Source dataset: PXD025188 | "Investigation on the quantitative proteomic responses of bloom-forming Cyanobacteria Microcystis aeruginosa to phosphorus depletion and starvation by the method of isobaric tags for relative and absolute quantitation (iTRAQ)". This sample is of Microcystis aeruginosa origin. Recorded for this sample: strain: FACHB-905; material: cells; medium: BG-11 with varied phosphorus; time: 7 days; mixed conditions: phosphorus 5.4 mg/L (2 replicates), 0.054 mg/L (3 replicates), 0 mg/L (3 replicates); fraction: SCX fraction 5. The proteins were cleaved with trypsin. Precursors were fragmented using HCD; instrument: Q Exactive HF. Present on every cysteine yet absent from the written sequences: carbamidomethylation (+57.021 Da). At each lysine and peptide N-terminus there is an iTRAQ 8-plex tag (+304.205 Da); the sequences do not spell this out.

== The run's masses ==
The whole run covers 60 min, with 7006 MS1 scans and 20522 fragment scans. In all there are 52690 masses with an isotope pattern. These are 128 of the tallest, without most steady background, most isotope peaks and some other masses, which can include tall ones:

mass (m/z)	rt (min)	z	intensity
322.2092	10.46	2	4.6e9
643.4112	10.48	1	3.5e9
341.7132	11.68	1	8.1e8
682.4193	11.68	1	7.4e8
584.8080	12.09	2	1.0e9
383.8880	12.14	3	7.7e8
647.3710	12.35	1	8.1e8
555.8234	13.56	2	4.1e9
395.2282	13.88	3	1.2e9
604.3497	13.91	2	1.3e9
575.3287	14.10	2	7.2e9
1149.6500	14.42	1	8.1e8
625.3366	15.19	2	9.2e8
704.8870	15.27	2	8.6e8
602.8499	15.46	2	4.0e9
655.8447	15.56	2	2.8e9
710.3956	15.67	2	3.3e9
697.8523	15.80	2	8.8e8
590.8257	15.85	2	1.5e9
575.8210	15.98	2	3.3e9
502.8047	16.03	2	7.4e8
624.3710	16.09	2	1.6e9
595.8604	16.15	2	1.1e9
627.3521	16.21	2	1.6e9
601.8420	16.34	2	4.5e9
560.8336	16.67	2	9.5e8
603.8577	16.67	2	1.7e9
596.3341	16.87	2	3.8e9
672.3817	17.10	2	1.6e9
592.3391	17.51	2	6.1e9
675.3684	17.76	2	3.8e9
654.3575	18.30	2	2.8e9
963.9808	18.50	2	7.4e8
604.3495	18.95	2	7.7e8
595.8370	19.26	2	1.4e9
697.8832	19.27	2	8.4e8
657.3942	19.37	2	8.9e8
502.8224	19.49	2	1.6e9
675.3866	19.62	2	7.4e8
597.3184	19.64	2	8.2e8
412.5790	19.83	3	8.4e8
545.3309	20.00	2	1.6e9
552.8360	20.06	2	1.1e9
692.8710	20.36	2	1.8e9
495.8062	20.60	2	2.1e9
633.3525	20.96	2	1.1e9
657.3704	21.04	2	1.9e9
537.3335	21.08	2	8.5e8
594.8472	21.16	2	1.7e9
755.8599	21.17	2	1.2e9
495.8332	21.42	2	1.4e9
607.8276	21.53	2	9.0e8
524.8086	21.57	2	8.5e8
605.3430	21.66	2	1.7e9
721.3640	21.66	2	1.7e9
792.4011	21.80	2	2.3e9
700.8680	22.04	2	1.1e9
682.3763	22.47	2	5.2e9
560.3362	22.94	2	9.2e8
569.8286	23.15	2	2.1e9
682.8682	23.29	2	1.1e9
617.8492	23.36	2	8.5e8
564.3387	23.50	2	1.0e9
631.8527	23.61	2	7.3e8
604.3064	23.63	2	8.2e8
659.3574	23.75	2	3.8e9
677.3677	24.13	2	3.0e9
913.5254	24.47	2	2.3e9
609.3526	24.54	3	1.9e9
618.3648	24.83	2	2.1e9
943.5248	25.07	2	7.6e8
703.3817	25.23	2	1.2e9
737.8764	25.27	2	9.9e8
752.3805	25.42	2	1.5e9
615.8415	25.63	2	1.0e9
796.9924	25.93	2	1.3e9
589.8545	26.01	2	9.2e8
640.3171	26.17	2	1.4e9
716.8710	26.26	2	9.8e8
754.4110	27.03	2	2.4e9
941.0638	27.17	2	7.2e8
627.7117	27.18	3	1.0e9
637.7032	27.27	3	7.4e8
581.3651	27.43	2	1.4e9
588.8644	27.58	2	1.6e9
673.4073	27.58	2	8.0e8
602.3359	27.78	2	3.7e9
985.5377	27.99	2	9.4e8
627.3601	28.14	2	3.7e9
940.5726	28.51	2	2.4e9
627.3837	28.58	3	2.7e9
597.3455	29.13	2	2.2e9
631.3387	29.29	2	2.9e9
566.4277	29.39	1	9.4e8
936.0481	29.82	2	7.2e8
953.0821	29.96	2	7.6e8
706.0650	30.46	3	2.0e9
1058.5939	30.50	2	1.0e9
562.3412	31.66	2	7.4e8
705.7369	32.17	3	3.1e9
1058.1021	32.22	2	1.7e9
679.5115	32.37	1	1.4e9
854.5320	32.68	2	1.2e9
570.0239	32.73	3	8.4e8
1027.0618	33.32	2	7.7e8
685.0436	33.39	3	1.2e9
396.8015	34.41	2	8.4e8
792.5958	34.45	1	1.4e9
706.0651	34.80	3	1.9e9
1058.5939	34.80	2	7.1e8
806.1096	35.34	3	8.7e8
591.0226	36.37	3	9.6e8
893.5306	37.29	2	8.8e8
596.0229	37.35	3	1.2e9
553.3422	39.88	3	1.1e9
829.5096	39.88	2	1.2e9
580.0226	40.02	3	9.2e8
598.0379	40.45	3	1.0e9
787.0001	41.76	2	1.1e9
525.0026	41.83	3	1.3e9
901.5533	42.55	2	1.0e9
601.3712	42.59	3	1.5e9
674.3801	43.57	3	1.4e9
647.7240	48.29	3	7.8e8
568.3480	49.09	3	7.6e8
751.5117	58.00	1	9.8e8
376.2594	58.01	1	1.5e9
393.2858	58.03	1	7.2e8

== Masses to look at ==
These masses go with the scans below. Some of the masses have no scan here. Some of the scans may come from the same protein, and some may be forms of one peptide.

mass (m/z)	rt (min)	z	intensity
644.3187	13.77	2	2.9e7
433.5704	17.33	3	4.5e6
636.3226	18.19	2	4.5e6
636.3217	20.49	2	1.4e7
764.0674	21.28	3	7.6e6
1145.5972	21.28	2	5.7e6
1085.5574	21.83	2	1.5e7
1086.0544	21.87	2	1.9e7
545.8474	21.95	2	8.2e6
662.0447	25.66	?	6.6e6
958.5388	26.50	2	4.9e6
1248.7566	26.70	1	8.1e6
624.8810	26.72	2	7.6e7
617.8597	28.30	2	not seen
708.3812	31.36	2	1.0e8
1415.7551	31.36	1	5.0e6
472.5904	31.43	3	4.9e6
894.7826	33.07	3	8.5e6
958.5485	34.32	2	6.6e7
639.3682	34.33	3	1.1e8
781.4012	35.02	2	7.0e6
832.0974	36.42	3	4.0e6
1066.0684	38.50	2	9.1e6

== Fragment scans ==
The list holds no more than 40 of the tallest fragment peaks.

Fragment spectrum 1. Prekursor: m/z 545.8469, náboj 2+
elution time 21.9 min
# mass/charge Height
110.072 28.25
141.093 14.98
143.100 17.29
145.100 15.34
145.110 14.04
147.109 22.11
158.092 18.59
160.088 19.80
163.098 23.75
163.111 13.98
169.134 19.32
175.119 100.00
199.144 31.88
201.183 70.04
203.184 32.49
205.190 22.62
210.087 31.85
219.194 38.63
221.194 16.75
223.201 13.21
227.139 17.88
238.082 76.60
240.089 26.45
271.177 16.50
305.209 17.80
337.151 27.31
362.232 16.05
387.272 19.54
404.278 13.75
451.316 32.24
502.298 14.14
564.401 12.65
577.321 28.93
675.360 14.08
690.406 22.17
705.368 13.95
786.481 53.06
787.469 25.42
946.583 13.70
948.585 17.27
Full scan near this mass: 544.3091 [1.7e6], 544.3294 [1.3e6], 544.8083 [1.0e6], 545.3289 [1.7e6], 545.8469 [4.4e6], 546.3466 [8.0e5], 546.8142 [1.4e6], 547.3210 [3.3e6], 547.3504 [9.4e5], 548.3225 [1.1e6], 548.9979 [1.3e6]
Interpretation: GTNILLR (95%)
Marked peaks: 158.09 [y1-NH3], 175.12 [y1], 271.18 [y2-NH3], 362.23 [b1], 577.32 [b3], 690.41 [b4], 786.48 [b5-NH3]

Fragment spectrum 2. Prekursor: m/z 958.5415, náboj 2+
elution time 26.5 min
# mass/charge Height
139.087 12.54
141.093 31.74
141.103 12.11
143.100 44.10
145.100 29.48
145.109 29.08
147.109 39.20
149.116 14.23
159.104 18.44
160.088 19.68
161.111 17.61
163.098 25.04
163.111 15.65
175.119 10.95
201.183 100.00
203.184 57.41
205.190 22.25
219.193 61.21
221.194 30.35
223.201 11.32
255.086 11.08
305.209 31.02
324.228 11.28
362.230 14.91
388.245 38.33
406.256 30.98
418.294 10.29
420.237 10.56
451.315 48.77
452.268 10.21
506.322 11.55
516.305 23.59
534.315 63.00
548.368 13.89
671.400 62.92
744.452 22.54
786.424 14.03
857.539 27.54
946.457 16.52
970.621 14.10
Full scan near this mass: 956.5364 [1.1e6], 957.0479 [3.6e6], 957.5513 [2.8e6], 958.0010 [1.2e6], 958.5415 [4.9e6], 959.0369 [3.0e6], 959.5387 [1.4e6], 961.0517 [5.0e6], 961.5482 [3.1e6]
Interpretation: TQPLLICN(deam)GYK (99%)
Marked peaks: 305.21 [tag ion], 324.23 [int. PLL], 406.26 [b1], 451.32 [y1], 506.32 [a2], 516.31 [b2-H2O], 534.32 [b2], 671.40 [y3], 744.45 [b4], 786.42 [y4], 857.54 [b5], 946.46 [y5], 970.62 [b6]

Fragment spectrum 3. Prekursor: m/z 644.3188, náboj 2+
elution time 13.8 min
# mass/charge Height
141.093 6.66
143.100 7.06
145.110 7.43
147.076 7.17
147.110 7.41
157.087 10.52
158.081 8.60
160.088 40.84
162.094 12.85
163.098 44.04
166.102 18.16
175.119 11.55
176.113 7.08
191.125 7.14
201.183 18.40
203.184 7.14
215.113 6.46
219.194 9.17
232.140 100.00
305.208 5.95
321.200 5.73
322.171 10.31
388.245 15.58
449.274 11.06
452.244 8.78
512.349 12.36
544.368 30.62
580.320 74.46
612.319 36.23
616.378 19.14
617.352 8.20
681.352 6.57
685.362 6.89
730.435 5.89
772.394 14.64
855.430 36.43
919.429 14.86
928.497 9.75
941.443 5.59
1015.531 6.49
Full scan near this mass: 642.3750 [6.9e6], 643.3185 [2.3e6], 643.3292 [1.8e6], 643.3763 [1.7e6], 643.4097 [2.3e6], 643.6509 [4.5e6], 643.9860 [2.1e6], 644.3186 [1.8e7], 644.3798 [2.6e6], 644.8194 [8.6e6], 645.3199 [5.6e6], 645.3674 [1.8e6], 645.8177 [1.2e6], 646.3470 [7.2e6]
Interpretation: M(ox)SAALM(ox)DGR (99%)
Marked peaks: 175.12 [y1], 215.11 [y2-NH3], 232.14 [y2], 452.24 [b1], 612.32 [p-CH4SO++], 617.35 [b4-CH4SO], 681.35 [b4], 685.36 [y7-CH4SO], 730.44 [b5-CH4SO], 772.39 [y8-CH4SO]

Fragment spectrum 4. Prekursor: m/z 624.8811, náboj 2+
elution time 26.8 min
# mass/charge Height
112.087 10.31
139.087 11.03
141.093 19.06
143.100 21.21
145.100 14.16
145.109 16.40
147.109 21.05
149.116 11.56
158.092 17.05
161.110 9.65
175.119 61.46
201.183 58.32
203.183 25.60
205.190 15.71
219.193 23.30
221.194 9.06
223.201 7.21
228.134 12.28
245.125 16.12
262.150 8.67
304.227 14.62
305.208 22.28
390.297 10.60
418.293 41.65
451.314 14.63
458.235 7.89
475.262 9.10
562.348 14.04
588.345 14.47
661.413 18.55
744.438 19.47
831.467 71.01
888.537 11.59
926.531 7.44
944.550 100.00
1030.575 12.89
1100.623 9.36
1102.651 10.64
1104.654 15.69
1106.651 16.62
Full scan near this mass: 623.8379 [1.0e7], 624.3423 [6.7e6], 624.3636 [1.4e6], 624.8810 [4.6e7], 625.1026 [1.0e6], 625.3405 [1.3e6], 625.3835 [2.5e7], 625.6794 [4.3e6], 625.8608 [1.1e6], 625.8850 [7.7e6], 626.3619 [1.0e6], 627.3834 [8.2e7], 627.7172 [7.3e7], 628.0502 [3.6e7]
Interpretation: LSGVINVSR (99%)
Marked peaks: 112.09 [immonium R-NH3], 158.09 [y1-NH3], 175.12 [y1], 245.13 [y2-NH3], 262.15 [y2], 390.30 [a1], 418.29 [b1], 458.24 [y4-NH3], 475.26 [y4], 562.35 [b3], 588.35 [y5], 661.41 [b4], 744.44 [y7], 831.47 [y8], 888.54 [b6]

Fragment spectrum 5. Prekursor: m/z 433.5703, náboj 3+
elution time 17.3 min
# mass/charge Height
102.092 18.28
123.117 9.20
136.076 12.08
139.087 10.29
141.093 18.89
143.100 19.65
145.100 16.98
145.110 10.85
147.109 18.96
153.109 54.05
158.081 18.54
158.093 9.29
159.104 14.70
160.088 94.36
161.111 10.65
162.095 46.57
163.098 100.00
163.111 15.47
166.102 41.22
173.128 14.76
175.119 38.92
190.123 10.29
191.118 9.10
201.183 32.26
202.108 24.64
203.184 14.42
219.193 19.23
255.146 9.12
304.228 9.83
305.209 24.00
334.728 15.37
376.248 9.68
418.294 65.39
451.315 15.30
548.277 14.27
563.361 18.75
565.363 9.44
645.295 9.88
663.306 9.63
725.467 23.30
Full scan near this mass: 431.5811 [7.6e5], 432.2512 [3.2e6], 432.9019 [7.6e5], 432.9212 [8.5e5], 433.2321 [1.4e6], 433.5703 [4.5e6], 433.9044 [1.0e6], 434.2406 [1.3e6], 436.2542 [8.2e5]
Interpretation: LFADSSAQR (99%)
Marked peaks: 158.09 [y1-NH3], 175.12 [y1], 305.21 [tag ion], 418.29 [b1], 548.28 [y5], 565.36 [b2], 645.30 [y6-H2O], 663.31 [y6]

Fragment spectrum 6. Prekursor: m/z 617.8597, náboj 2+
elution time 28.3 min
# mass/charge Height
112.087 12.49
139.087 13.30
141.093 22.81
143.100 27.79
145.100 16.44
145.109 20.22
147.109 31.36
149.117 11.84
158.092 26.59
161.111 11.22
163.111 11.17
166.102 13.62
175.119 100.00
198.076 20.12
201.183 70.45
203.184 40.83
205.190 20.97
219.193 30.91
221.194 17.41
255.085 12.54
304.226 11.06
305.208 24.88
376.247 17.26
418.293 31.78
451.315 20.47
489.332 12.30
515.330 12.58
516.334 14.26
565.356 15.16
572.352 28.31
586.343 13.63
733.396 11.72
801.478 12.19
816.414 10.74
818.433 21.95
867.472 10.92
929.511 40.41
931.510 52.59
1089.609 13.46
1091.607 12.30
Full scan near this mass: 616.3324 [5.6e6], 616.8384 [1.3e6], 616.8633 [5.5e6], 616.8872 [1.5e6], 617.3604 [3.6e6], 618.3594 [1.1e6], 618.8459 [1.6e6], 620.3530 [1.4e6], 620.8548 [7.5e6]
Interpretation: LEDAIAAAR with an M+1 precursor (98%)
Marked peaks: 112.09 [immonium R-NH3], 158.09 [y1-NH3], 175.12 [y1], 305.21 [tag ion], 418.29 [b1], 572.35 [y6], 733.40 [b4], 816.41 [y8]

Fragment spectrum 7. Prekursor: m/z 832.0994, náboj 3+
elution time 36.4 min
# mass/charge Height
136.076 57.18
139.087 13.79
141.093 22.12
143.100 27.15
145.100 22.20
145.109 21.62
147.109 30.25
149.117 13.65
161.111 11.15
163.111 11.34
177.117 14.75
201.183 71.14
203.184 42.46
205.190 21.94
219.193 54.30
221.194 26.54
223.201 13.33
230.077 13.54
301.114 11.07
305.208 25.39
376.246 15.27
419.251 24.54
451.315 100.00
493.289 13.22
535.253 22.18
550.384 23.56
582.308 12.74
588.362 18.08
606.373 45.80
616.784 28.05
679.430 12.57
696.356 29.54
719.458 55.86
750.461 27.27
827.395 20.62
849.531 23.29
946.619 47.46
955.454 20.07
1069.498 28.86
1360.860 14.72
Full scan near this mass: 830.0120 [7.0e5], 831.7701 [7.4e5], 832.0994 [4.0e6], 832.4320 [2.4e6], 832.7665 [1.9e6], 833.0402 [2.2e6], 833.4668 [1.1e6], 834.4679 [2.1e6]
Interpretation: NYNMQNYANDIVAEVK (99%)
Marked peaks: 136.08 [immonium Y], 301.11 [int. AND], 305.21 [tag ion], 419.25 [b1], 451.32 [y1], 550.38 [y2], 582.31 [b2], 679.43 [y3], 696.36 [b3], 750.46 [y4], 827.40 [b4], 849.53 [y5], 955.45 [b5], 1069.50 [b6]

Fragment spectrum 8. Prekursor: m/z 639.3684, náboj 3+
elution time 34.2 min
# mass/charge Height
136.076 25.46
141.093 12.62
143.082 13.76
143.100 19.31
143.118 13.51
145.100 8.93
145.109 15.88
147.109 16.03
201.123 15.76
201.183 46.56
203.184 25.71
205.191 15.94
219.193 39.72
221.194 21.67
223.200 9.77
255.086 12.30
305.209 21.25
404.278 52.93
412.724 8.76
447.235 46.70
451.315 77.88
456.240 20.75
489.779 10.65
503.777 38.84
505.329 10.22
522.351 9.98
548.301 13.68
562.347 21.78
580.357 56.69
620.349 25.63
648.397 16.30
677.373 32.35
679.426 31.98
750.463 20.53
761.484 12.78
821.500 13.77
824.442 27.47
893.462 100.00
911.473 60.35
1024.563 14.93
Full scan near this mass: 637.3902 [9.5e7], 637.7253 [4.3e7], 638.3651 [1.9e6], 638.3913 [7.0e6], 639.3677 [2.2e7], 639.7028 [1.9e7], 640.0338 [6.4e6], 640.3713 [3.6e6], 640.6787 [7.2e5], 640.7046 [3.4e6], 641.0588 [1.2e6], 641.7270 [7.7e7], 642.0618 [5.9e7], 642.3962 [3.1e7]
Interpretation: VTDGFSLAAAVEK (99%)
Marked peaks: 143.08 [int. AA], 201.12 [int. SL], 305.21 [tag ion], 404.28 [b1], 451.32 [y1], 505.33 [b2], 562.35 [y2-H2O], 580.36 [y2], 620.35 [b3], 677.37 [b4], 679.43 [y3], 750.46 [y4], 821.50 [y5], 824.44 [b5], 893.46 [b6-H2O], 911.47 [b6], 1024.56 [b7]

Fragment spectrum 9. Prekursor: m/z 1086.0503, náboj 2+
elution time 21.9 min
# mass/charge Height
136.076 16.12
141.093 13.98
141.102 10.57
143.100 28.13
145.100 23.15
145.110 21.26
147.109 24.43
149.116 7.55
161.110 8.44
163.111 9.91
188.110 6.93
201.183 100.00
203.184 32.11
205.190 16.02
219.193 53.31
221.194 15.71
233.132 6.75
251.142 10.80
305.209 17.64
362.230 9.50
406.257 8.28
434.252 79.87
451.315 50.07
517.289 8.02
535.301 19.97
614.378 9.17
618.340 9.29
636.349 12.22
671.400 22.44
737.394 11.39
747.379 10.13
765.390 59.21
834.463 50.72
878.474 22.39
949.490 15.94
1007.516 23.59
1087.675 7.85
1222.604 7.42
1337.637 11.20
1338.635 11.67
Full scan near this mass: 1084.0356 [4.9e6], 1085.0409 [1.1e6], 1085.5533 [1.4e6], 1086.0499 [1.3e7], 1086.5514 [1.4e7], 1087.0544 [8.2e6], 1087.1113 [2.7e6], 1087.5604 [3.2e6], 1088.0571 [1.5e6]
Interpretation: ETTEIESQN(deam)YGYK (99%)
Marked peaks: 136.08 [immonium Y], 305.21 [tag ion], 406.26 [a1], 434.25 [b1], 451.32 [y1], 517.29 [b2-H2O], 535.30 [b2], 614.38 [y2], 618.34 [b3-H2O], 636.35 [b3], 671.40 [y3], 737.39 [a4], 747.38 [b4-H2O], 765.39 [b4], 834.46 [y4], 878.47 [b5], 949.49 [y5], 1007.52 [b6], 1222.60 [b8], 1337.64 [b9], 1338.64 [b9 iso1]

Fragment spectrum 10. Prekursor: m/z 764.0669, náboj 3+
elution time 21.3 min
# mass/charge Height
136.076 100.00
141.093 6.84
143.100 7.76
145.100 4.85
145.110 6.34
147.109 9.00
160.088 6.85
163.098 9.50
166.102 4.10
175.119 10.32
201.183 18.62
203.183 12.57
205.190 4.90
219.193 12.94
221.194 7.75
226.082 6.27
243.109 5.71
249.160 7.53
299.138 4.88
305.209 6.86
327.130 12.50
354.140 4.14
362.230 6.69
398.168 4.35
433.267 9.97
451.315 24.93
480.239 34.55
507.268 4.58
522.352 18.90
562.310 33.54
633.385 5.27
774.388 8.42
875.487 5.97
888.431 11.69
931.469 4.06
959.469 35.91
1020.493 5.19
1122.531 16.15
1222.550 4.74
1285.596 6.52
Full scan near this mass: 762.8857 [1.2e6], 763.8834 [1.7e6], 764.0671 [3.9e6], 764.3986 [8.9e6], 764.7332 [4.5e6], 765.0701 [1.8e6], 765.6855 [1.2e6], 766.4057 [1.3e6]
Interpretation: GAEPDNAYYIQNQAK (99%)
Marked peaks: 136.08 [immonium Y], 243.11 [int. QN], 299.14 [int. YY-CO], 305.21 [tag ion], 327.13 [int. YY], 362.23 [b1], 398.17 [int. AYY], 433.27 [b2], 451.32 [y1], 522.35 [y2], 562.31 [b3], 633.39 [y3-NH3], 774.39 [b5], 875.49 [y5-NH3], 888.43 [b6], 931.47 [a7], 959.47 [b7], 1122.53 [b8], 1285.60 [b9]

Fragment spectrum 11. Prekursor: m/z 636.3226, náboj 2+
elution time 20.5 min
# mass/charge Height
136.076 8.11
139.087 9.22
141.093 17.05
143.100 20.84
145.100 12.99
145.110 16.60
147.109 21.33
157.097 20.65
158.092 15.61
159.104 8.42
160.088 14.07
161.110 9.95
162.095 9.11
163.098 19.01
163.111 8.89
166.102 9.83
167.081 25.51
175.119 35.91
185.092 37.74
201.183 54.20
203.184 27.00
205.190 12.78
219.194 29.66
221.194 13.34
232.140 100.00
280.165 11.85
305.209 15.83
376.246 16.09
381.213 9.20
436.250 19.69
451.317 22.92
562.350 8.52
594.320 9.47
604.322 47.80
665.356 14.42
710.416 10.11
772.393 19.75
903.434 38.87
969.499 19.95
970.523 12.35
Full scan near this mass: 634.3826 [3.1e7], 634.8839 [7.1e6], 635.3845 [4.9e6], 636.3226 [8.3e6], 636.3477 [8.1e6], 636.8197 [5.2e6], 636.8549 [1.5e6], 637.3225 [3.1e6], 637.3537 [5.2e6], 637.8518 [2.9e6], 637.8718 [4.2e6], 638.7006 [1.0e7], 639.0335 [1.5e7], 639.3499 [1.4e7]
Against scan 3, this peptide measures about 15.99 Da lighter. Shared peaks include that scan's y1 and y2. Moved by the same mass: that scan's b1 to 436.25, b4 to 665.36.
Interpretation: MSAALM(ox)DGR (99%)
Marked peaks: 158.09 [y1-NH3], 175.12 [y1], 232.14 [y2], 305.21 [tag ion], 436.25 [b1], 594.32 [b3], 604.32 [p-CH4SO++], 665.36 [b4], 772.39 [y8-CH4SO]

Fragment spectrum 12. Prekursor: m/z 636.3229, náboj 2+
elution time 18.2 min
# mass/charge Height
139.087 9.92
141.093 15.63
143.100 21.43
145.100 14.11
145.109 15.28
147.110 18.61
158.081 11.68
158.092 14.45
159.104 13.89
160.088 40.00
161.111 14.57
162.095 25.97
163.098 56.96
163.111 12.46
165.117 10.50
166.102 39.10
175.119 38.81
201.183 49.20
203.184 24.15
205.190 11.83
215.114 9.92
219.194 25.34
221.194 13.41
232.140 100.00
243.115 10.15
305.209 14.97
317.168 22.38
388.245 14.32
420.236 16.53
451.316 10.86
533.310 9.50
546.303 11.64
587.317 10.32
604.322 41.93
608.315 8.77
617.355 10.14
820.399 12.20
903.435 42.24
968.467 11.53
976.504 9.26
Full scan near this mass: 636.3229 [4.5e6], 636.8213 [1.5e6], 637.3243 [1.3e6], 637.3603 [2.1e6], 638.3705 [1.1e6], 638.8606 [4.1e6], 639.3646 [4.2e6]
Interpretation: M(ox)SAALMDGR (90%)
Marked peaks: 158.09 [y1-NH3], 175.12 [y1], 215.11 [y2-NH3], 232.14 [y2], 604.32 [p-CH4SO++], 617.36 [b4-CH4SO], 820.40 [y8], 976.50 [b7-CH4SO]

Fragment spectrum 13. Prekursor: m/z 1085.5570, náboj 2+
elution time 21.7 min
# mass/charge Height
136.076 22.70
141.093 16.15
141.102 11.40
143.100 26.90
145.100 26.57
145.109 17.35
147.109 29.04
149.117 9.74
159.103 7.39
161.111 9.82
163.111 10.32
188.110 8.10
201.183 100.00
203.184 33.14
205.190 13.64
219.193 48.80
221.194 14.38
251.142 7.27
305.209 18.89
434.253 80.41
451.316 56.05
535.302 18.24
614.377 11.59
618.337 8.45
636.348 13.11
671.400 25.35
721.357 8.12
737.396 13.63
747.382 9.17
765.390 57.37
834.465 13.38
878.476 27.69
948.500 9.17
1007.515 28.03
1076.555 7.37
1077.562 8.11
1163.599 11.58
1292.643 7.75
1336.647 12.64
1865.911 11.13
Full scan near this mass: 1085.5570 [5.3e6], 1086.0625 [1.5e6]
Relative to scan 9, the neutral mass is about 0.99 Da lighter. Shared peaks include scan 9's b3, b4, b5, b6, y1, y2, y3 and y4. Moved by the same mass: scan 9's b9 to 1336.65, y5 to 948.50.
Interpretation: ETTEIESQNYGYK (99%)
Marked peaks: 136.08 [immonium Y], 305.21 [tag ion], 434.25 [b1], 451.32 [y1], 535.30 [b2], 614.38 [y2], 618.34 [b3-H2O], 636.35 [b3], 671.40 [y3], 737.40 [a4], 747.38 [b4-H2O], 765.39 [b4], 834.47 [y4], 878.48 [b5], 948.50 [y5], 1007.52 [b6], 1076.56 [y6], 1077.56 [y6 iso1], 1163.60 [y7], 1292.64 [y8], 1336.65 [b9]

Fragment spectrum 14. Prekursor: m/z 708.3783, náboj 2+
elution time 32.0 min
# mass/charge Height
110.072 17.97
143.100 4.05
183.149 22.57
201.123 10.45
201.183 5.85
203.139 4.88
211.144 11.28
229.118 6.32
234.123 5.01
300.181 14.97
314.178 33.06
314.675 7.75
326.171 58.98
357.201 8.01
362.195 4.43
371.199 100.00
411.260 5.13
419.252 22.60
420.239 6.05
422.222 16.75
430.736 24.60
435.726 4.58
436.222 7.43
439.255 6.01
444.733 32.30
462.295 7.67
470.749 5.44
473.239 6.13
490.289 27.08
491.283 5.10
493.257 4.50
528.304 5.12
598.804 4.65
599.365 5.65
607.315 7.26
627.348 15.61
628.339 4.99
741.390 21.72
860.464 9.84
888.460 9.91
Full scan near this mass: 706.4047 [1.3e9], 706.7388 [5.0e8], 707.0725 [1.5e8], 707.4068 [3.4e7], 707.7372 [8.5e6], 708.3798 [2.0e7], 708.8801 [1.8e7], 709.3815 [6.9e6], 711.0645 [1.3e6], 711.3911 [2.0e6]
Interpretation: NAHNFPLDLA (99%)
Marked peaks: 110.07 [immonium H], 203.14 [y2], 326.17 [int. PLD], 419.25 [b1], 435.73 [b5-H2O++], 436.22 [b5-NH3++], 439.26 [int. PLDL], 444.73 [b5++], 462.30 [a2], 473.24 [int. FPLD], 490.29 [b2], 493.26 [b6++], 528.30 [y5], 598.80 [b8-NH3++], 607.32 [b8++], 627.35 [b3], 741.39 [b4], 860.46 [a5], 888.46 [b5]

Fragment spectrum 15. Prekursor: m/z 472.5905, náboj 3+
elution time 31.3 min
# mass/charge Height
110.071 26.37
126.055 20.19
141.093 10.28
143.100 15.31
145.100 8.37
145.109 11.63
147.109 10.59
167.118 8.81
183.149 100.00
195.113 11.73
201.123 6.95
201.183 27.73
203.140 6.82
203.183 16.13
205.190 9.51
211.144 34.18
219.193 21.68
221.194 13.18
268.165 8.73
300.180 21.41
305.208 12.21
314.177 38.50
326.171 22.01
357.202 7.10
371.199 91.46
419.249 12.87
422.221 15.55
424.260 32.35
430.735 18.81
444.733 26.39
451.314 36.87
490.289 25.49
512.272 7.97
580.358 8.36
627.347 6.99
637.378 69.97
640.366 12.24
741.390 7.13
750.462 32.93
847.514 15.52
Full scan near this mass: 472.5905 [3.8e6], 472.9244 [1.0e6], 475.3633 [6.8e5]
The same neutral mass as scan 14, at another charge. Recurring here: scan 14's b1, b2, b3, b4, b5++ and y2.
Interpretation: NAHNFPLDLA (99%)
Marked peaks: 110.07 [immonium H], 203.14 [y2], 305.21 [tag ion], 314.18 [b3++], 326.17 [int. PLD], 371.20 [b4++], 419.25 [b1], 444.73 [b5++], 490.29 [b2], 627.35 [b3], 741.39 [b4]

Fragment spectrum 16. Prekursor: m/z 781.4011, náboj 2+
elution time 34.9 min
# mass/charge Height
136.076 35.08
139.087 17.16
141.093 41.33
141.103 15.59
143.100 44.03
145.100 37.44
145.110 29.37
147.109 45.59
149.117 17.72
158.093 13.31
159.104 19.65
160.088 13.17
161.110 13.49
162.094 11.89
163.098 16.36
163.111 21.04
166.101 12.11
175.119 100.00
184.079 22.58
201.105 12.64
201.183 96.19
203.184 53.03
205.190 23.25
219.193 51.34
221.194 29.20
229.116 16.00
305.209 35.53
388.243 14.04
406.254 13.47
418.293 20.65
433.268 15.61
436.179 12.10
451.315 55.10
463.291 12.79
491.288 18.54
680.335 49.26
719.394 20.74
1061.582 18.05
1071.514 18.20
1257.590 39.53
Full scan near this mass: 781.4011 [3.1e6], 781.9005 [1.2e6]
Interpretation: WYIDNLYDR (90%)
Marked peaks: 136.08 [immonium Y], 158.09 [y1-NH3], 175.12 [y1], 436.18 [y3-NH3], 463.29 [a1], 491.29 [b1], 680.34 [y5], 1071.51 [y8]

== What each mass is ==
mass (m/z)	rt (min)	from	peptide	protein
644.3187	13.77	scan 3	M(ox)SAALM(ox)DGR	Asparaginase (B0JVH4)
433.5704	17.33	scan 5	LFADSSAQR	Asparaginase (B0JVH4)
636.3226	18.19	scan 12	M(ox)SAALMDGR	Asparaginase (B0JVH4)
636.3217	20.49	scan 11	MSAALM(ox)DGR	Asparaginase (B0JVH4)
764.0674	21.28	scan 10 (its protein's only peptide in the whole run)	GAEPDNAYYIQNQAK	Putative restriction endonuclease domain-containing protein (B0JPE2) (rests on one peptide)
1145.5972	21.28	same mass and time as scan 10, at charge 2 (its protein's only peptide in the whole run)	GAEPDNAYYIQNQAK	Putative restriction endonuclease domain-containing protein (B0JPE2) (rests on one peptide)
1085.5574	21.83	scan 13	ETTEIESQNYGYK	psbA1
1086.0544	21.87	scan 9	ETTEIESQN(deam)YGYK	psbA1
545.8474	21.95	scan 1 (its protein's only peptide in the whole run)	GTNILLR	Putative modulator of DNA gyrase peptidase U62 (B0JWX8) (rests on one peptide)
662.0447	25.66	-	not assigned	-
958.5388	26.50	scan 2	TQPLLICN(deam)GYK	speA
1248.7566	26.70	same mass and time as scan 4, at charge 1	LSGVINVSR	Asparaginase (B0JVH4)
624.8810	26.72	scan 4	LSGVINVSR	Asparaginase (B0JVH4)
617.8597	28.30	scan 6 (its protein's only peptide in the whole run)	LEDAIAAAR with an M+1 precursor	Putative modulator of DNA gyrase peptidase U62 (B0JWX8) (rests on one peptide)
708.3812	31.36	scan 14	NAHNFPLDLA	psbA1
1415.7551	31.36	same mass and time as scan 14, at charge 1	NAHNFPLDLA	psbA1
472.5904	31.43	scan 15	NAHNFPLDLA	psbA1
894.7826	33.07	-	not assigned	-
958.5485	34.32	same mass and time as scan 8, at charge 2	VTDGFSLAAAVEK	Asparaginase (B0JVH4)
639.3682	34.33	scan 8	VTDGFSLAAAVEK	Asparaginase (B0JVH4)
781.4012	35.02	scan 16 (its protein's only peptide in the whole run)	WYIDNLYDR	ndhF1 (rests on one peptide)
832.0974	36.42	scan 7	NYNMQNYANDIVAEVK	speA
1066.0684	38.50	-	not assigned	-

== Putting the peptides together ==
- Scans 1 and 6: 2 peptides of Putative modulator of DNA gyrase peptidase U62 (MAE_50430, B0JWX8). These scans cover residues 35-41 and 81-89 of its 466 residues.
- Scans 2 and 7: 2 peptides of Biosynthetic arginine decarboxylase (speA, B0JUQ5). These scans cover residues 180-190 and 344-359 of its 679 residues.
- Scans 3, 4, 5, 8, 11 and 12: 4 peptides of Asparaginase (MAE_16860, B0JVH4). These scans cover residues 80-88, 92-100, 162-170 and 240-252 of its 314 residues.
- Scans 9, 13, 14 and 15: 2 peptides of Photosystem II protein D1 (psbA1, B0JIS8). These scans cover residues 226-238 and 335-344 of its 360 residues.